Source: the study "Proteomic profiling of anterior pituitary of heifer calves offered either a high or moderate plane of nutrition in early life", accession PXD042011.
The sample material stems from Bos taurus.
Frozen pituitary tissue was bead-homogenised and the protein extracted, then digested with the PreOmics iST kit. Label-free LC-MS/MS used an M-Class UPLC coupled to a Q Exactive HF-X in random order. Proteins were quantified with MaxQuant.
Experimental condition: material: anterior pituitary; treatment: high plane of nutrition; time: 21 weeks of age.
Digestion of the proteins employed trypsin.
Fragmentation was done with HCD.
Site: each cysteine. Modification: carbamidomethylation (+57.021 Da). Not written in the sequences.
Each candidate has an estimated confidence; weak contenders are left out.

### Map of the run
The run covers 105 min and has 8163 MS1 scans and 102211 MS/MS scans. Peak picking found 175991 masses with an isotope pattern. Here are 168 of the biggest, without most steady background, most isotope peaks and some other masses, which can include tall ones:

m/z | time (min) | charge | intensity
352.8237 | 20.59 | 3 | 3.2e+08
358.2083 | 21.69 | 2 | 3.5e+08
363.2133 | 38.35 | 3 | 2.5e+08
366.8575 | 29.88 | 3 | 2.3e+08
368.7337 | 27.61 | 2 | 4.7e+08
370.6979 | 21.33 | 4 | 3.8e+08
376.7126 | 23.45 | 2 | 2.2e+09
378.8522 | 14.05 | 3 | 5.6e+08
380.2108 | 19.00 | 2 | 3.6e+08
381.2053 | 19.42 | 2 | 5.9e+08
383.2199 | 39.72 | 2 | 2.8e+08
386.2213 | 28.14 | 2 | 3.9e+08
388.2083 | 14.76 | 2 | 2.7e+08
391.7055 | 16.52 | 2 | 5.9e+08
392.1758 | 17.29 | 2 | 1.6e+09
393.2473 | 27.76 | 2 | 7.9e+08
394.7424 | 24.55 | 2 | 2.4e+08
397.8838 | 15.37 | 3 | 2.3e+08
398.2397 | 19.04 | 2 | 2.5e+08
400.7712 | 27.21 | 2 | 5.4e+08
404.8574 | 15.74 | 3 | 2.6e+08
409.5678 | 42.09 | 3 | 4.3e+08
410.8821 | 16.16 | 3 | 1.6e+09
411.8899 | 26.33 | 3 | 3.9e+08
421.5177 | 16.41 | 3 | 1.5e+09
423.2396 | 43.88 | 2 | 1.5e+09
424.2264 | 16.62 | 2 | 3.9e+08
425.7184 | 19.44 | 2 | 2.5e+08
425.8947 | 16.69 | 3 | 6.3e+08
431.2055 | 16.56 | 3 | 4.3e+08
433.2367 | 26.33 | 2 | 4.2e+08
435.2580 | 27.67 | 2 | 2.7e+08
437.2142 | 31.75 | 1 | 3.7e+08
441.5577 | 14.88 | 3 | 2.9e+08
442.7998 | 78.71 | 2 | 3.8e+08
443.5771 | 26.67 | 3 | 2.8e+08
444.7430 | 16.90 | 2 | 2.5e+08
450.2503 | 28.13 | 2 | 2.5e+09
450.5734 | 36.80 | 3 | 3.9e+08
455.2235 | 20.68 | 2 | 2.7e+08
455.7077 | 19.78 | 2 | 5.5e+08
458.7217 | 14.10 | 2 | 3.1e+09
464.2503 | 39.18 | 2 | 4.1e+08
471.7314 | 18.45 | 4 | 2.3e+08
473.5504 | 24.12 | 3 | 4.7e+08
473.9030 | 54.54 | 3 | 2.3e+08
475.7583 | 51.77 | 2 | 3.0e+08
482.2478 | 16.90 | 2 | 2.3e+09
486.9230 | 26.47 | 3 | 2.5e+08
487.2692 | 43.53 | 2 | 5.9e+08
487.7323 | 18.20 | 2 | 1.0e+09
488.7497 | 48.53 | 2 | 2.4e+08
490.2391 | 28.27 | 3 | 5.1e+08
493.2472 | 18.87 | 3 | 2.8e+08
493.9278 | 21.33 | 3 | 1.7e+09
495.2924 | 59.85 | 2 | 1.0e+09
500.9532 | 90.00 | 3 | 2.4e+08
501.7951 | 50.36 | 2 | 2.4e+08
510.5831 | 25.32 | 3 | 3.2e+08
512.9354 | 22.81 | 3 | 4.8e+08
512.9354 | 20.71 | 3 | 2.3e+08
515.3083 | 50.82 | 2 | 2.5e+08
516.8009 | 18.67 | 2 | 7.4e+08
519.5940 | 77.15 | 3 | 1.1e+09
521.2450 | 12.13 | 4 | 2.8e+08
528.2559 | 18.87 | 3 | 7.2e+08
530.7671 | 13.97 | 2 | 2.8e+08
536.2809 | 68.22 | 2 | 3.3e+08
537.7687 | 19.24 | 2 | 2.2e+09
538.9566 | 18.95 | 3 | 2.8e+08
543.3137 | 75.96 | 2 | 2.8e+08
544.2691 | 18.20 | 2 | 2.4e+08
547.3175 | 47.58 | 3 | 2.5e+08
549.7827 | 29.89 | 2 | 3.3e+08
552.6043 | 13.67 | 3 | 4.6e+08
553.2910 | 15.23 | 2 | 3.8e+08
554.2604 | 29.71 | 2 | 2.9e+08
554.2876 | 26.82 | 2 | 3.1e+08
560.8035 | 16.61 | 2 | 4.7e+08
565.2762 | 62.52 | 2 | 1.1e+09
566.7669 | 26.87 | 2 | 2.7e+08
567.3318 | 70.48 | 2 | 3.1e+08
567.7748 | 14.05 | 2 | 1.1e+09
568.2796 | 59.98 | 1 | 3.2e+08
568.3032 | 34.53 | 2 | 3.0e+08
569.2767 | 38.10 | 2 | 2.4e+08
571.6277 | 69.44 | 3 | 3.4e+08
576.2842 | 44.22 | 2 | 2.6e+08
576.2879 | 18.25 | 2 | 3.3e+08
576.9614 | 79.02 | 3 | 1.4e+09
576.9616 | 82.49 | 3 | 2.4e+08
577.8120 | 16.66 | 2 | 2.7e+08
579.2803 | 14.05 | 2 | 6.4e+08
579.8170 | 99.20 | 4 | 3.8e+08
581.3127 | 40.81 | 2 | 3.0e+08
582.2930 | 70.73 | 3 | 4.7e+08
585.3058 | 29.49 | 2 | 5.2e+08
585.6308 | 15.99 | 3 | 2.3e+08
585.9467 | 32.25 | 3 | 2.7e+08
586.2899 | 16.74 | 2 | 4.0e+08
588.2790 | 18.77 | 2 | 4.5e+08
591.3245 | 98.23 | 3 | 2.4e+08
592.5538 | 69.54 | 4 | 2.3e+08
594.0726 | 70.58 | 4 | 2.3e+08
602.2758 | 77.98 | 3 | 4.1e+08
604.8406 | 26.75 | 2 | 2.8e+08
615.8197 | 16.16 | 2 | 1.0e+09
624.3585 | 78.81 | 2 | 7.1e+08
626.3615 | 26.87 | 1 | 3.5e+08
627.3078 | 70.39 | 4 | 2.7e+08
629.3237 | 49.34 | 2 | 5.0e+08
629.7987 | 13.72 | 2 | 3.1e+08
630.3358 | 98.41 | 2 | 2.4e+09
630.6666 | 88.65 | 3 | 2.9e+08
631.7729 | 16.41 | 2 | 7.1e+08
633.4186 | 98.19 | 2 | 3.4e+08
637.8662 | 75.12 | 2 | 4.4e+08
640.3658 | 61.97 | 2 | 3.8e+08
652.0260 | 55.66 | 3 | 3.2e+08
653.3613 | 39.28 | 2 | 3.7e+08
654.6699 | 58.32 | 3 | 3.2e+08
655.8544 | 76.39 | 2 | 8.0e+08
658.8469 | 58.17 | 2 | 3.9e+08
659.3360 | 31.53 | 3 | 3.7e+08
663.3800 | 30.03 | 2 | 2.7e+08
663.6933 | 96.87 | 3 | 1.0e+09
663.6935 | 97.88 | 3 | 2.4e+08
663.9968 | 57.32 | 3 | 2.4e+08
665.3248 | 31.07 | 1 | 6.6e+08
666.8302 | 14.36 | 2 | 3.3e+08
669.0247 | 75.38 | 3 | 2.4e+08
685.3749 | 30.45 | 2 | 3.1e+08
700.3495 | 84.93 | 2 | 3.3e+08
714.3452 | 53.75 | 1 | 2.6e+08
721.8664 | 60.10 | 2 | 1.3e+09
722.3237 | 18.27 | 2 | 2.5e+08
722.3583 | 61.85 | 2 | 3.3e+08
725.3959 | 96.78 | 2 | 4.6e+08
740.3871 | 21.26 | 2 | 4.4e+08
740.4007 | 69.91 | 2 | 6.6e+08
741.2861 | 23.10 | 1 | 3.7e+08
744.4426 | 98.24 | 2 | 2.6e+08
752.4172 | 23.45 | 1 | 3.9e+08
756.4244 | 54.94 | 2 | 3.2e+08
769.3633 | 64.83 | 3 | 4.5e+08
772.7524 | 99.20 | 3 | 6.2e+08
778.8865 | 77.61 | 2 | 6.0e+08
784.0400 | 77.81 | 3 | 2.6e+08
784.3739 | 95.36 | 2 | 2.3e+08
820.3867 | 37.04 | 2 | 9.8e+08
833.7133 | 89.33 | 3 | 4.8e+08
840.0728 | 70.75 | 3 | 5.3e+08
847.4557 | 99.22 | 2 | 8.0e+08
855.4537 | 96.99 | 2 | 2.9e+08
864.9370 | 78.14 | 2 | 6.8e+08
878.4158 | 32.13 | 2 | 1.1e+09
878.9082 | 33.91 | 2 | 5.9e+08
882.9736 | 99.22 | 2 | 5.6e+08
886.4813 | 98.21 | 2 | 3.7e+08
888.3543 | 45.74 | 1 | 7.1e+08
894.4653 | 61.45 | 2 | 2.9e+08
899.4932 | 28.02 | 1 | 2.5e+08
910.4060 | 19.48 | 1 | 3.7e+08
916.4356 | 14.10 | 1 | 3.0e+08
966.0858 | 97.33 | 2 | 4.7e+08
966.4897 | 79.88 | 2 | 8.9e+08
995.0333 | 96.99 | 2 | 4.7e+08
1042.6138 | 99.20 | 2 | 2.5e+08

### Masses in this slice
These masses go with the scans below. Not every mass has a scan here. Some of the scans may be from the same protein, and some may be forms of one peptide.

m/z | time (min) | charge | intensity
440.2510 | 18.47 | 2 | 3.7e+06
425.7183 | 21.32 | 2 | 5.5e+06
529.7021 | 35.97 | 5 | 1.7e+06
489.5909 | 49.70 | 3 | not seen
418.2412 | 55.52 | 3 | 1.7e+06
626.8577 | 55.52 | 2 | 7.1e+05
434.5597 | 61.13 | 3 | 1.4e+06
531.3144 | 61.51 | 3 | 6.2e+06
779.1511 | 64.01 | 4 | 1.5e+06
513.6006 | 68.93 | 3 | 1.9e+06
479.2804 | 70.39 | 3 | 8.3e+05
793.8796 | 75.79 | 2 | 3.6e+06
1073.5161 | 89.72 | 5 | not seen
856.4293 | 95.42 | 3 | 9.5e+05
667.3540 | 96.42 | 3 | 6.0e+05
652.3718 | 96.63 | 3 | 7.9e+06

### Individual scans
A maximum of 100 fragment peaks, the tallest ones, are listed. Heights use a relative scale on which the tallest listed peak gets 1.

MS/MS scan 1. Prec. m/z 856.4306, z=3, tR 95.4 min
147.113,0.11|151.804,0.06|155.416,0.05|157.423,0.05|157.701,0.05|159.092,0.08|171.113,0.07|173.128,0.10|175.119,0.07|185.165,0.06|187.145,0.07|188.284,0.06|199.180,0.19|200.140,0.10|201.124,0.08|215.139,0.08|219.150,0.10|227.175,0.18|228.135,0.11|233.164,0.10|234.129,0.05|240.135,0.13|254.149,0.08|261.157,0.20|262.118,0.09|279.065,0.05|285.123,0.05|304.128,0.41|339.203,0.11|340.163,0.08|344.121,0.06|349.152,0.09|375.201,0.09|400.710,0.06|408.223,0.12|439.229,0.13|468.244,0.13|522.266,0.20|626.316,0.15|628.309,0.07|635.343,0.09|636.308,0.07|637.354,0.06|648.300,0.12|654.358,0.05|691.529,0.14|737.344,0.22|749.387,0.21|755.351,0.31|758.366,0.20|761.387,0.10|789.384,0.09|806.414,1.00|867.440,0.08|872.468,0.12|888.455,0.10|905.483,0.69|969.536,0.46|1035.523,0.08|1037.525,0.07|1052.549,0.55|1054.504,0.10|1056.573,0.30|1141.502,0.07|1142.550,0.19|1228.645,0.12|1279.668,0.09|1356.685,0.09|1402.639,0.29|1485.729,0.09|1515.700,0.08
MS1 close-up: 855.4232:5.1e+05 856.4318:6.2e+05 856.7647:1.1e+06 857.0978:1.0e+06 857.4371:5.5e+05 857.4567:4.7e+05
What each peak is:
m/z 147.11: y1 +K
m/z 261.16: y2 +N
m/z 408.22: y3 +F
m/z 522.27: y4 +N
m/z 635.34: y5 +L
m/z 749.39: y6 +N
m/z 375.20: y6^2+
m/z 806.41: y7 +G
m/z 905.48: y8 +V
m/z 1052.55: y9 +F
m/z 1279.67: y11 +NL
m/z 1228.65: y22^2+
m/z 240.14: b2 +(pyro)-QK
m/z 339.20: b3 +V
m/z 468.24: b4 +E
m/z 626.32: b6 +GT
m/z 755.35: b7 +E
m/z 1054.50: b10 +PTT
m/z 1402.64: b13 +SFN
m/z 758.37: b14^2+ +L
m/z 789.38: y7-17
m/z 888.46: y8-17
m/z 1035.52: y9-17
m/z 737.34: b7-18
m/z 200.14: int NL-28
m/z 228.14: int NL
m/z 262.12: int FN
m/z 349.15: int SFN
m/z 648.30: int PTTSFN
Proposed peptides:
- (pyro)-QKVEGTEPTTSFNLFVGNLNFNK: 0.99

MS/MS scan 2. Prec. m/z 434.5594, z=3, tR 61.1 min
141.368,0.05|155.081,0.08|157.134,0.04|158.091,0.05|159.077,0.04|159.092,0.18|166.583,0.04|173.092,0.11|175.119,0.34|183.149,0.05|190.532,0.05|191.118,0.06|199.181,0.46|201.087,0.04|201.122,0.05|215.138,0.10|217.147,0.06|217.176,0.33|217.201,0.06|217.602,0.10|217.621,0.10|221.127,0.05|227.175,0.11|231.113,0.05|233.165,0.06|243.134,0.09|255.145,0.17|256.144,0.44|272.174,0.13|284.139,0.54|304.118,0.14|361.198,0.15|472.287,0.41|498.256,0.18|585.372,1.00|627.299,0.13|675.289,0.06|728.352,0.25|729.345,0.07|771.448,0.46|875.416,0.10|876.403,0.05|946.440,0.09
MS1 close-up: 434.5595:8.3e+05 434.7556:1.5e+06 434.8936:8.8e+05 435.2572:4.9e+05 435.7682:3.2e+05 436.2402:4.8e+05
What each peak is:
m/z 175.12: y1 +R
m/z 361.20: y2 +W
m/z 498.26: y3 +H
m/z 627.30: y4 +E
m/z 728.35: y5 +T
m/z 875.42: y6 +F
m/z 227.18: b2 +LL
m/z 158.09: y1-17
m/z 199.18: a2
m/z 159.09: W immonium
Proposed peptides:
- LLEAFTEHWR: 0.99

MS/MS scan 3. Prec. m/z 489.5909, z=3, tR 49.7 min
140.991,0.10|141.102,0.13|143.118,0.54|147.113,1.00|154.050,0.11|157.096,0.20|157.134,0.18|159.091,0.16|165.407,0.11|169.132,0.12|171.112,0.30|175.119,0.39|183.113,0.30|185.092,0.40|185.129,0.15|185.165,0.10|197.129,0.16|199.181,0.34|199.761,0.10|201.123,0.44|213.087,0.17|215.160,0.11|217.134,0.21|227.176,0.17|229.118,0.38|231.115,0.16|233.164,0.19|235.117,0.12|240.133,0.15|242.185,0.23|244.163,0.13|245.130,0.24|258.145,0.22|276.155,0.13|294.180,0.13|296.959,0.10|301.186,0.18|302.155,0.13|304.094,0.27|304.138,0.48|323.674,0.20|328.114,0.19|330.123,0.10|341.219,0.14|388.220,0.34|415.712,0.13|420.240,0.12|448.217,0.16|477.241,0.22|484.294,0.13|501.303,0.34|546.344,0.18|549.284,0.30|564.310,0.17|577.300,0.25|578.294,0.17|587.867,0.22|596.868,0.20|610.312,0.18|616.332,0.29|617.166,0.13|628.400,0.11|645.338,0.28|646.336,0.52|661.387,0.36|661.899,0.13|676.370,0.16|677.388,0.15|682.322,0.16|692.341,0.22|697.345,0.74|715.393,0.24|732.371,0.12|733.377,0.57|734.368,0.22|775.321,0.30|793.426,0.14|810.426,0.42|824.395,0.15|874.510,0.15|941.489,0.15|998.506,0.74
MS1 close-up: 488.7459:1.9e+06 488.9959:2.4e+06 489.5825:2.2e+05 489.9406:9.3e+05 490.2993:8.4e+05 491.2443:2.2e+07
What each peak is: no ion series assigned
Proposed peptides: unknown

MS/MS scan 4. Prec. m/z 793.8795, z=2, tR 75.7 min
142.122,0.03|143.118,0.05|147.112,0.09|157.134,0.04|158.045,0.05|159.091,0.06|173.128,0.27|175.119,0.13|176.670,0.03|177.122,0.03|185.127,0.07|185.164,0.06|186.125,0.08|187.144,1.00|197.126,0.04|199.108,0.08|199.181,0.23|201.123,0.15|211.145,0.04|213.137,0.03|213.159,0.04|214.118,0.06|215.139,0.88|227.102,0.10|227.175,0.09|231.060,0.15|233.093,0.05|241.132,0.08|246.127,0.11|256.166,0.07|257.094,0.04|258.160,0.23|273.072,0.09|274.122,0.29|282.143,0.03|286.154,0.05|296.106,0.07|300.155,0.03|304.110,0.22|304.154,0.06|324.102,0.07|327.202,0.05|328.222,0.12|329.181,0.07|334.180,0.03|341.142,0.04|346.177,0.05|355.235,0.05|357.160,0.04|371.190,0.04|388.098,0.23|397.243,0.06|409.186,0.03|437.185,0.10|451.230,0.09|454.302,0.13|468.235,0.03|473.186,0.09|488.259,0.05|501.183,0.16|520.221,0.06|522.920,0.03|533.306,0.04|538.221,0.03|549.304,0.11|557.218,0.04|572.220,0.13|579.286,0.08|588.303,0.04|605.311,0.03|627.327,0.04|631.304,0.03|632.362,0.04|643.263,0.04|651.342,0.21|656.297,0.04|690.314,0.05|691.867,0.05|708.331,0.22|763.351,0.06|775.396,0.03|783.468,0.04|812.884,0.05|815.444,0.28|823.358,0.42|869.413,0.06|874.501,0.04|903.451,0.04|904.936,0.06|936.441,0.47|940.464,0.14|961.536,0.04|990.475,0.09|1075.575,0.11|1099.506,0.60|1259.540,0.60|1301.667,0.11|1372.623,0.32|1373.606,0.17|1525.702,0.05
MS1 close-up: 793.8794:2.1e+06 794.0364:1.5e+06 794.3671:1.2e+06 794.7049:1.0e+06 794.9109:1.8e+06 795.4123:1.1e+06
What each peak is:
m/z 175.12: y1 +R
m/z 451.23: y3 +FE
m/z 579.29: y4 +Q
m/z 708.33: y5 +E
m/z 823.36: y6 +D
m/z 936.44: y7 +I
m/z 1099.51: y8 +Y
m/z 1259.54: y9 +C
m/z 1372.62: y10 +I
m/z 215.14: b2 +TI
m/z 328.22: b3 +I
m/z 488.26: b4 +C
m/z 286.15: y2-18
m/z 197.13: b2-18
m/z 187.14: a2
m/z 199.18: int II-28
m/z 227.18: int II
m/z 246.13: int IC-28
m/z 274.12: int IC
m/z 296.11: int CY-28
m/z 324.10: int CY
m/z 437.19: int ICY
Proposed peptides:
- TIICYIDEQFER: 0.99

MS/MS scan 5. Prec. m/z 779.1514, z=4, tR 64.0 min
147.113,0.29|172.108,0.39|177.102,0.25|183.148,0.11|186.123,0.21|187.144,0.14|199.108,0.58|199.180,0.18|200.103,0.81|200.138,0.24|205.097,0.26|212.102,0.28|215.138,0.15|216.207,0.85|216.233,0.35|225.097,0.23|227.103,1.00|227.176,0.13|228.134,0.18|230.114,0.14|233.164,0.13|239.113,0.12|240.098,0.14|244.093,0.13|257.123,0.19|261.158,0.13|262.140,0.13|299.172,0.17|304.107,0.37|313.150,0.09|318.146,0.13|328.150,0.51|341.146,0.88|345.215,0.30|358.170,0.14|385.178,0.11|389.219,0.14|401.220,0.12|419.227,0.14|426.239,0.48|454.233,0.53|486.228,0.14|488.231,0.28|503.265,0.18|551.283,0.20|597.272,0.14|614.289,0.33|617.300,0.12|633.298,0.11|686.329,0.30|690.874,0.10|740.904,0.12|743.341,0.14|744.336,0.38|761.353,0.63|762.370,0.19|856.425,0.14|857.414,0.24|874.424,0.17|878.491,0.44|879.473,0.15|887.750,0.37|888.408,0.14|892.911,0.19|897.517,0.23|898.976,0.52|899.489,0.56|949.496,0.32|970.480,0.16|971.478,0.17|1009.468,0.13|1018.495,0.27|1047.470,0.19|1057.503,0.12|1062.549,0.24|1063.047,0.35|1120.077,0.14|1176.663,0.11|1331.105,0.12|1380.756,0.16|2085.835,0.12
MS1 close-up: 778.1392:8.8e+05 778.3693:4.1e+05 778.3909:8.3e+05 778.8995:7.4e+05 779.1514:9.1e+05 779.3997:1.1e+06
What each peak is:
m/z 147.11: y1 +K
m/z 878.49: y7
m/z 1176.66: y10 +ANL
m/z 1380.76: y12 +GF
m/z 690.87: y12^2+
m/z 898.98: y16^2+
m/z 949.50: y17^2+ +T
m/z 1062.55: y19^2+ +PE
m/z 257.12: b2 +QQ
m/z 385.18: b3 +Q
m/z 486.23: b4 +T
m/z 614.29: b5 +Q
m/z 761.35: b6 +F
m/z 239.11: b2-18
m/z 240.10: b2-17
m/z 743.34: b6-18
m/z 744.34: b6-17
m/z 856.43: b7-18
m/z 857.41: b7-17
m/z 970.48: b8-18
m/z 299.17: int ANL
m/z 318.15: int PGY
m/z 328.15: int PET
m/z 341.15: int NPE
m/z 358.17: int QQT
m/z 389.22: int QFI
m/z 971.48: b8-18 13C
m/z 1063.05: y19^2+ 13C
Proposed peptides:
- QQQTQFINPETPGYVGFANLPNQVHRK via the M+2 peak: 0.90

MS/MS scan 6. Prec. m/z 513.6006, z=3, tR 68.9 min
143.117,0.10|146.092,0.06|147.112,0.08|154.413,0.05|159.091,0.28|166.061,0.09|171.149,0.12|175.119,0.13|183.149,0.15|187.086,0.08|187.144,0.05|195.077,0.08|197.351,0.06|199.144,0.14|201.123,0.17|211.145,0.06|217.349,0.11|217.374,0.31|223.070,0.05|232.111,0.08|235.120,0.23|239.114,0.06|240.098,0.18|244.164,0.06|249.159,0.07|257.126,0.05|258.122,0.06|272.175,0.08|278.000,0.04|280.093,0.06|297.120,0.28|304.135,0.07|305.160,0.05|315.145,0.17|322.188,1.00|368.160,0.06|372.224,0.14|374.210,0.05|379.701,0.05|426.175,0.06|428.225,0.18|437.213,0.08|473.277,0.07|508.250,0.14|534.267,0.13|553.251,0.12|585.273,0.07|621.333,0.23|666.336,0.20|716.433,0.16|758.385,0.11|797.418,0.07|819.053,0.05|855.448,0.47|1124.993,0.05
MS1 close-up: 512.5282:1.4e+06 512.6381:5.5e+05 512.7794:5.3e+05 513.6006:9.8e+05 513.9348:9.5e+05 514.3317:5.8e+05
What each peak is:
m/z 175.12: y1 +R
m/z 322.19: y2 +F
m/z 437.21: y3 +D
m/z 508.25: y4 +A
m/z 621.33: y5 +I
m/z 758.39: y6 +H
m/z 379.70: y6^2+
m/z 855.45: y7 +P
m/z 428.23: y7^2+
m/z 257.13: b2 +QQ
m/z 305.16: y2-17
m/z 239.11: b2-18
m/z 240.10: b2-17
m/z 297.12: b3-17
m/z 368.16: b4-17
m/z 553.25: b5-18
m/z 666.34: b6-18
m/z 183.15: int LP-28
m/z 211.15: int LP
m/z 235.12: int PH
m/z 258.12: int AW
m/z 315.15: int GAW
m/z 534.27: int PHIAD
m/z 159.09: W immonium
Proposed peptides:
- QQGAWLPHIADFR: 0.99

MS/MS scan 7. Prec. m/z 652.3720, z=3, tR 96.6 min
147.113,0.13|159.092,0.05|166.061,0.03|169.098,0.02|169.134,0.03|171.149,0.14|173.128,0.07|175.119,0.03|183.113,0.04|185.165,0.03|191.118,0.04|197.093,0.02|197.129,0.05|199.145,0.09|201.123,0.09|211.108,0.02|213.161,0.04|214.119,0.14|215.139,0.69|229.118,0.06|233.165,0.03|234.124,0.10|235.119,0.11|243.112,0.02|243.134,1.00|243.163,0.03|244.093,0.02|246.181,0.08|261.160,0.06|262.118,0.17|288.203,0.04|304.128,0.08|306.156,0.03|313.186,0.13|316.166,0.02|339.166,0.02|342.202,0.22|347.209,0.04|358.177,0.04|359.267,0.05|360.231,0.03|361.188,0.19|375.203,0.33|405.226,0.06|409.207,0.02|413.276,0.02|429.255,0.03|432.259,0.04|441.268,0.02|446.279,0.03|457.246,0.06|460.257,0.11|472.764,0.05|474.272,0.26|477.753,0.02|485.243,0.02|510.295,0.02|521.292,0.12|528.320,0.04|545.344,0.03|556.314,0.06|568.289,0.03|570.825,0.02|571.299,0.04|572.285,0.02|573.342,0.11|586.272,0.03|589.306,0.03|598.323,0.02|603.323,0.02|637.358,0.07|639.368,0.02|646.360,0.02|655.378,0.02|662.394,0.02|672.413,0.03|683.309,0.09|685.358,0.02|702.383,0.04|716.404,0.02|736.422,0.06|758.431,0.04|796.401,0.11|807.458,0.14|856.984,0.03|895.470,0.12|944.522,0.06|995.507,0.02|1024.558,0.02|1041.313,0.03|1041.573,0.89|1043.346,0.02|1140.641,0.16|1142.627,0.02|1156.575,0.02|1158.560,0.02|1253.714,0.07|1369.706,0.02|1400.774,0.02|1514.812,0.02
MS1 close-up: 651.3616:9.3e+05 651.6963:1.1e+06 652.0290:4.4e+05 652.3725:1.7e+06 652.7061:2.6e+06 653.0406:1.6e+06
What each peak is:
m/z 147.11: y1 +K
m/z 246.18: y2 +V
m/z 359.27: y3 +I
m/z 637.36: y5 +YD
m/z 736.42: y6 +V
m/z 807.46: y7 +A
m/z 944.52: y8 +H
m/z 472.76: y8^2+
m/z 1041.57: y9 +P
m/z 521.29: y9^2+
m/z 1140.64: y10 +V
m/z 570.83: y10^2+
m/z 1253.71: y11 +L
m/z 1400.77: y12 +F
m/z 1514.81: y13 +N
m/z 856.98: y15^2+ +VV
m/z 243.13: b2 +IE
m/z 342.20: b3 +V
m/z 441.27: b4 +V
m/z 702.38: b6 +NF
m/z 1024.56: y9-17
m/z 685.36: b6-17
m/z 215.14: a2
m/z 413.28: a4
m/z 646.36: prec-18^3+
m/z 169.13: int VP-28
m/z 171.15: int VV-28
m/z 185.17: int LV-28
m/z 197.13: int VP
m/z 199.15: int VV
m/z 201.12: int EV-28
m/z 211.11: int EV-18
m/z 213.16: int LV
m/z 214.12: int VN
m/z 229.12: int EV
m/z 233.17: int FL-28
m/z 234.12: int NF-28
m/z 235.12: int PH
m/z 261.16: int FL
m/z 262.12: int NF
m/z 306.16: int PHA
m/z 313.19: int VVN
m/z 360.23: int FLV
m/z 361.19: int VNF
m/z 375.20: int NFL
m/z 405.23: int VPHA
m/z 460.26: int VVNF
m/z 474.27: int VNFL
m/z 568.29: int PHAVY
m/z 683.31: int PHAVYD
Proposed peptides:
- IEVVNFLVPHAVYDIVK: 0.99

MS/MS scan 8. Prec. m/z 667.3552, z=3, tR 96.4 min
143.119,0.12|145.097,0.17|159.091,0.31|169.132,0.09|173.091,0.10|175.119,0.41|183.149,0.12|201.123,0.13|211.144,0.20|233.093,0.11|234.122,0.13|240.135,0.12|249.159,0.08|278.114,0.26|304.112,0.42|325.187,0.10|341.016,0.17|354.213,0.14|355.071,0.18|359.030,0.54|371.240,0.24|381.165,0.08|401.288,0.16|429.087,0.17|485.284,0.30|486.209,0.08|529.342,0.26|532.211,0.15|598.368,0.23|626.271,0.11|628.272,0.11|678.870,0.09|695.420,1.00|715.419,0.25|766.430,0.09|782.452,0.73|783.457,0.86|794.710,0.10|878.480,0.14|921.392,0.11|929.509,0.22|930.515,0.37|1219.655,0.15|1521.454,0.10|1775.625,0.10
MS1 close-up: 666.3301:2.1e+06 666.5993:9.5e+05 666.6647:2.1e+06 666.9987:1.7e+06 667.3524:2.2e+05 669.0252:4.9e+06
What each peak is:
m/z 175.12: y1 +R
m/z 401.29: y3 +LL
m/z 529.34: y4 +Q
m/z 715.42: y5 +W
m/z 878.48: y6 +Y
m/z 1219.66: y9 +NLN
m/z 678.87: y10^2+ +H
m/z 240.14: b3-18
m/z 159.09: W immonium
Proposed peptides:
- GSISLWHNLNYWQLLR: 0.90

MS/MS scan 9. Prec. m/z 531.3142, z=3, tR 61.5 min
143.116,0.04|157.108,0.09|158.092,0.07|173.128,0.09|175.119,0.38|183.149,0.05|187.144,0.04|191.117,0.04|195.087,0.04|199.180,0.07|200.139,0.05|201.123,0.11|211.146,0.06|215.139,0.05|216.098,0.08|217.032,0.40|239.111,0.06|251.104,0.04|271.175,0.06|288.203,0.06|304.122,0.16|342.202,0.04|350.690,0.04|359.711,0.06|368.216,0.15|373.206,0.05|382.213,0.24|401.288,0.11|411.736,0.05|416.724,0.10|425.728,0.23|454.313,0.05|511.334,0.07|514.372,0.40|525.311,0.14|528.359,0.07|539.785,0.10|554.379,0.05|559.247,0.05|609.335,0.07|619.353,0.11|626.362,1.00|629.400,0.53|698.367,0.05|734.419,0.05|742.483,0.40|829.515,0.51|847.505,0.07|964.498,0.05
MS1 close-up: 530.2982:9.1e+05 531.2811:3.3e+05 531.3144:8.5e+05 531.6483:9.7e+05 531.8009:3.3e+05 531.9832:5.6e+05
What each peak is:
m/z 175.12: y1 +R
m/z 288.20: y2 +L
m/z 401.29: y3 +L
m/z 514.37: y4 +L
m/z 629.40: y5 +D
m/z 742.48: y6 +I
m/z 829.52: y7 +S
m/z 454.31: b4
m/z 511.33: b5 +G
m/z 626.36: b6 +D
m/z 382.21: b7^2+ +H
m/z 425.73: b8^2+ +S
m/z 539.79: b10^2+ +ID
m/z 157.11: y1-18
m/z 158.09: y1-17
m/z 271.18: y2-17
m/z 609.34: b6-17
m/z 373.21: b7-18^2+
m/z 416.72: b8-18^2+
m/z 525.31: prec-18^3+
m/z 173.13: int SI-28
m/z 201.12: int SI
m/z 342.20: int IDL
Proposed peptides:
- RLLAGDHSIDLLLR: 0.99

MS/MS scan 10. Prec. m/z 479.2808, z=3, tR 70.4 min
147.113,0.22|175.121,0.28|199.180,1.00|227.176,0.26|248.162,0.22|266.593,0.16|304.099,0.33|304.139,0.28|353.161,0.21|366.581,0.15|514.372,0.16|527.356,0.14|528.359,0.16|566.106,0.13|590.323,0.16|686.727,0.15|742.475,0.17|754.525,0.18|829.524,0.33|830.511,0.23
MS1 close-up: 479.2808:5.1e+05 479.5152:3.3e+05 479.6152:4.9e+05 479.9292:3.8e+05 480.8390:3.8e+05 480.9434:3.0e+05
Relative to scan 9, this peptide measures about 156.10 Da lighter. Shared peaks include that scan's y1, y4, y6 and y7.
What each peak is:
m/z 175.12: y1 +R
m/z 514.37: y4 +LLL
m/z 742.48: y6 +ID
m/z 829.52: y7 +S
m/z 227.18: b2 +LL
m/z 199.18: a2
Proposed peptides:
- LLAGDHSIDLLLR: 0.90

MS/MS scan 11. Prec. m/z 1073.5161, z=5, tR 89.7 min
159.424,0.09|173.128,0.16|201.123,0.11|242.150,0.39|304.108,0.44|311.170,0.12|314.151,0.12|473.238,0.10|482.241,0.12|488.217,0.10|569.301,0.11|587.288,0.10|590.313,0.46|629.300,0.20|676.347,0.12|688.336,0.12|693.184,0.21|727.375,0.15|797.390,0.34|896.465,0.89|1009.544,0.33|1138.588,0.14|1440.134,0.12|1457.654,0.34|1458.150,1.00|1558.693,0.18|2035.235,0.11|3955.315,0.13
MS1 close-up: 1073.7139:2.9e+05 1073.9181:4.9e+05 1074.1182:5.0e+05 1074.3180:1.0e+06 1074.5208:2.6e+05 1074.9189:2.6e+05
What each peak is: no ion series assigned
Proposed peptides: no confident match

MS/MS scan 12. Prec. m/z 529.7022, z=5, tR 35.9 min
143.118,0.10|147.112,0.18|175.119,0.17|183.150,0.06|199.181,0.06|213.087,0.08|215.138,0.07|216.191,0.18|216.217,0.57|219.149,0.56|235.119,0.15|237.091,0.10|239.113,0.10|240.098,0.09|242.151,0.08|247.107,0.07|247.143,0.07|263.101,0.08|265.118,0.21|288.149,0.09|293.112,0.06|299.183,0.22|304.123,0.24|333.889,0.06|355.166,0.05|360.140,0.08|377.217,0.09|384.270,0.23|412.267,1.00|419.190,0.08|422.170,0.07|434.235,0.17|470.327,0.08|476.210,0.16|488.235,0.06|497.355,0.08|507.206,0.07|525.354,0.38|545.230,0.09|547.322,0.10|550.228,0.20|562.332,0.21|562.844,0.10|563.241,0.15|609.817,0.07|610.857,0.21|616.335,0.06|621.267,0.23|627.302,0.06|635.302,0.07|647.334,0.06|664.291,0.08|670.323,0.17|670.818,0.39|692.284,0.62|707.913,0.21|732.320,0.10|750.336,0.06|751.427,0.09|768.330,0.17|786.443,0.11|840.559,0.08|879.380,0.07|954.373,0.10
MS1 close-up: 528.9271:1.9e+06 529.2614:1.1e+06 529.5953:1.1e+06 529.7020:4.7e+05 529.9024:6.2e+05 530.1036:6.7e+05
What each peak is:
m/z 175.12: y1 +R
m/z 377.22: y3 +TT
m/z 562.33: y10^2+
m/z 610.86: y11^2+ +P
m/z 707.91: y13^2+ +PP
m/z 751.43: y14^2+ +S
m/z 299.18: b3 +RAA
m/z 412.27: b4 +L
m/z 525.35: b5 +L
m/z 384.27: a4
m/z 497.36: a5
Proposed peptides:
- RAALLQQQPHSPPPPLRPSPVTTR: 0.90

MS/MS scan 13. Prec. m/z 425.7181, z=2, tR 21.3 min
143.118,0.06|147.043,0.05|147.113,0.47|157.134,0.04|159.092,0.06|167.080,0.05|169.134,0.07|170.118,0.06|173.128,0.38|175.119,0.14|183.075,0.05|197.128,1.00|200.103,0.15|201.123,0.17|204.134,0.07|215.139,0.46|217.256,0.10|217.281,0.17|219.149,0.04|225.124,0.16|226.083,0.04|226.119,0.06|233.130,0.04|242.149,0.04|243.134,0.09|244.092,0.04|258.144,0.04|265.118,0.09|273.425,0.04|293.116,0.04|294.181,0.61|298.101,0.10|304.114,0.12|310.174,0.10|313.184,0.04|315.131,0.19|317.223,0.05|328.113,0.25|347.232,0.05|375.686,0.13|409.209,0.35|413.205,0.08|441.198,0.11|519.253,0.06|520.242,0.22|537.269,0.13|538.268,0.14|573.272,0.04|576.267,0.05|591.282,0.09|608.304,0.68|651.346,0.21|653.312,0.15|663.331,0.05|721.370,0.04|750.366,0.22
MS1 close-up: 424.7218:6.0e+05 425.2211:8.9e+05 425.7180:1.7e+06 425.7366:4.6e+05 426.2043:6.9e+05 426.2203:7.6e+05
What each peak is: no ion series assigned
Proposed peptides: no reliable match

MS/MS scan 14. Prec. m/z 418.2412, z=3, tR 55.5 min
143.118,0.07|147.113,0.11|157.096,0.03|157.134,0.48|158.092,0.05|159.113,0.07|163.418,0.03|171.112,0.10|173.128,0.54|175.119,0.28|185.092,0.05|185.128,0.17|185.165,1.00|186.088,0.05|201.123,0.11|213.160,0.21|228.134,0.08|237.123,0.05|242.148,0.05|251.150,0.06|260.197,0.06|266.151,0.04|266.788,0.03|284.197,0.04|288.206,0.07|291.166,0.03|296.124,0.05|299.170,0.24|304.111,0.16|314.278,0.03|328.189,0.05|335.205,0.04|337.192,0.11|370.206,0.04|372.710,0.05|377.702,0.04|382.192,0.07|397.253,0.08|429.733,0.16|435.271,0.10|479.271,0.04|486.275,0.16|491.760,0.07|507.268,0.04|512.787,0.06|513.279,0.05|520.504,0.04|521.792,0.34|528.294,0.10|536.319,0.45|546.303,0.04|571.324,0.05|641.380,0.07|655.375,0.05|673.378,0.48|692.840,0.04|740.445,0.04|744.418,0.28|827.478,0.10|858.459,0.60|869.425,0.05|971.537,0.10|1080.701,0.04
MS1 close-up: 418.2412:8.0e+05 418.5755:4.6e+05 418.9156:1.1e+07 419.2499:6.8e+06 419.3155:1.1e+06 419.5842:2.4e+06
What each peak is:
m/z 147.11: y1 +K
m/z 260.20: y2 +L
m/z 397.25: y3 +H
m/z 528.29: y4 +M
m/z 641.38: y5 +L
m/z 740.45: y6 +V
m/z 827.48: y7 +S
m/z 201.12: b2 +SL
m/z 173.13: a2
Proposed peptides:
- SLQPSVLMHLK: 0.90
Probably co-isolated: IVALNAHTFLR, charge 3, m/z 418.92; its peaks: y1 175.12, b2 213.16, b3 284.20, y3 435.27, y4 536.32, y5 673.38, y6 744.42, y7 858.46, y8 971.54

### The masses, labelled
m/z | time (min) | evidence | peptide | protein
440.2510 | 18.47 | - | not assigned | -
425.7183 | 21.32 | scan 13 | not assigned | -
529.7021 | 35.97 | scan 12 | RAALLQQQPHSPPPPLRPSPVTTR | TOR1AIP1
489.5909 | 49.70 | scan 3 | not assigned | -
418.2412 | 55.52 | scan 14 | SLQPSVLMHLK | COMMD5
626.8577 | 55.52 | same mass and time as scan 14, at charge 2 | SLQPSVLMHLK | COMMD5
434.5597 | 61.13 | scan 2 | LLEAFTEHWR | GBF1
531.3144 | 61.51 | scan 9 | RLLAGDHSIDLLLR | SPARCL1
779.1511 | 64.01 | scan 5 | QQQTQFINPETPGYVGFANLPNQVHRK via the M+2 peak | SEPTIN2
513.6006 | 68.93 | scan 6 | QQGAWLPHIADFR | COMMD5
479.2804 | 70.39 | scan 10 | LLAGDHSIDLLLR | SPARCL1
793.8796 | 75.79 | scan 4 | TIICYIDEQFER | SEPTIN2
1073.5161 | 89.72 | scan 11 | not assigned | -
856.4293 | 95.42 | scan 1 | (pyro)-QKVEGTEPTTSFNLFVGNLNFNK | NCL
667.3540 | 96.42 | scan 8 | GSISLWHNLNYWQLLR | CROT
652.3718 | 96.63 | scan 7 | IEVVNFLVPHAVYDIVK | ERLIN2

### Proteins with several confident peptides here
- Scans 4 and 5: 2 peptides of Septin-2 (SEPTIN2, Q2NKY7). These scans cover residues 4-30 and 117-128 of its 361 residues.
- Scans 6 and 14: 2 peptides of COMM domain-containing protein 5 (COMMD5, Q5E9K1). These scans cover residues 144-156 and 171-181 of its 224 residues.
- Scans 9 and 10: 2 peptides of SPARC-like protein 1 (SPARCL1, Q3SYW7). These scans cover residues 556-569 of its 654 residues.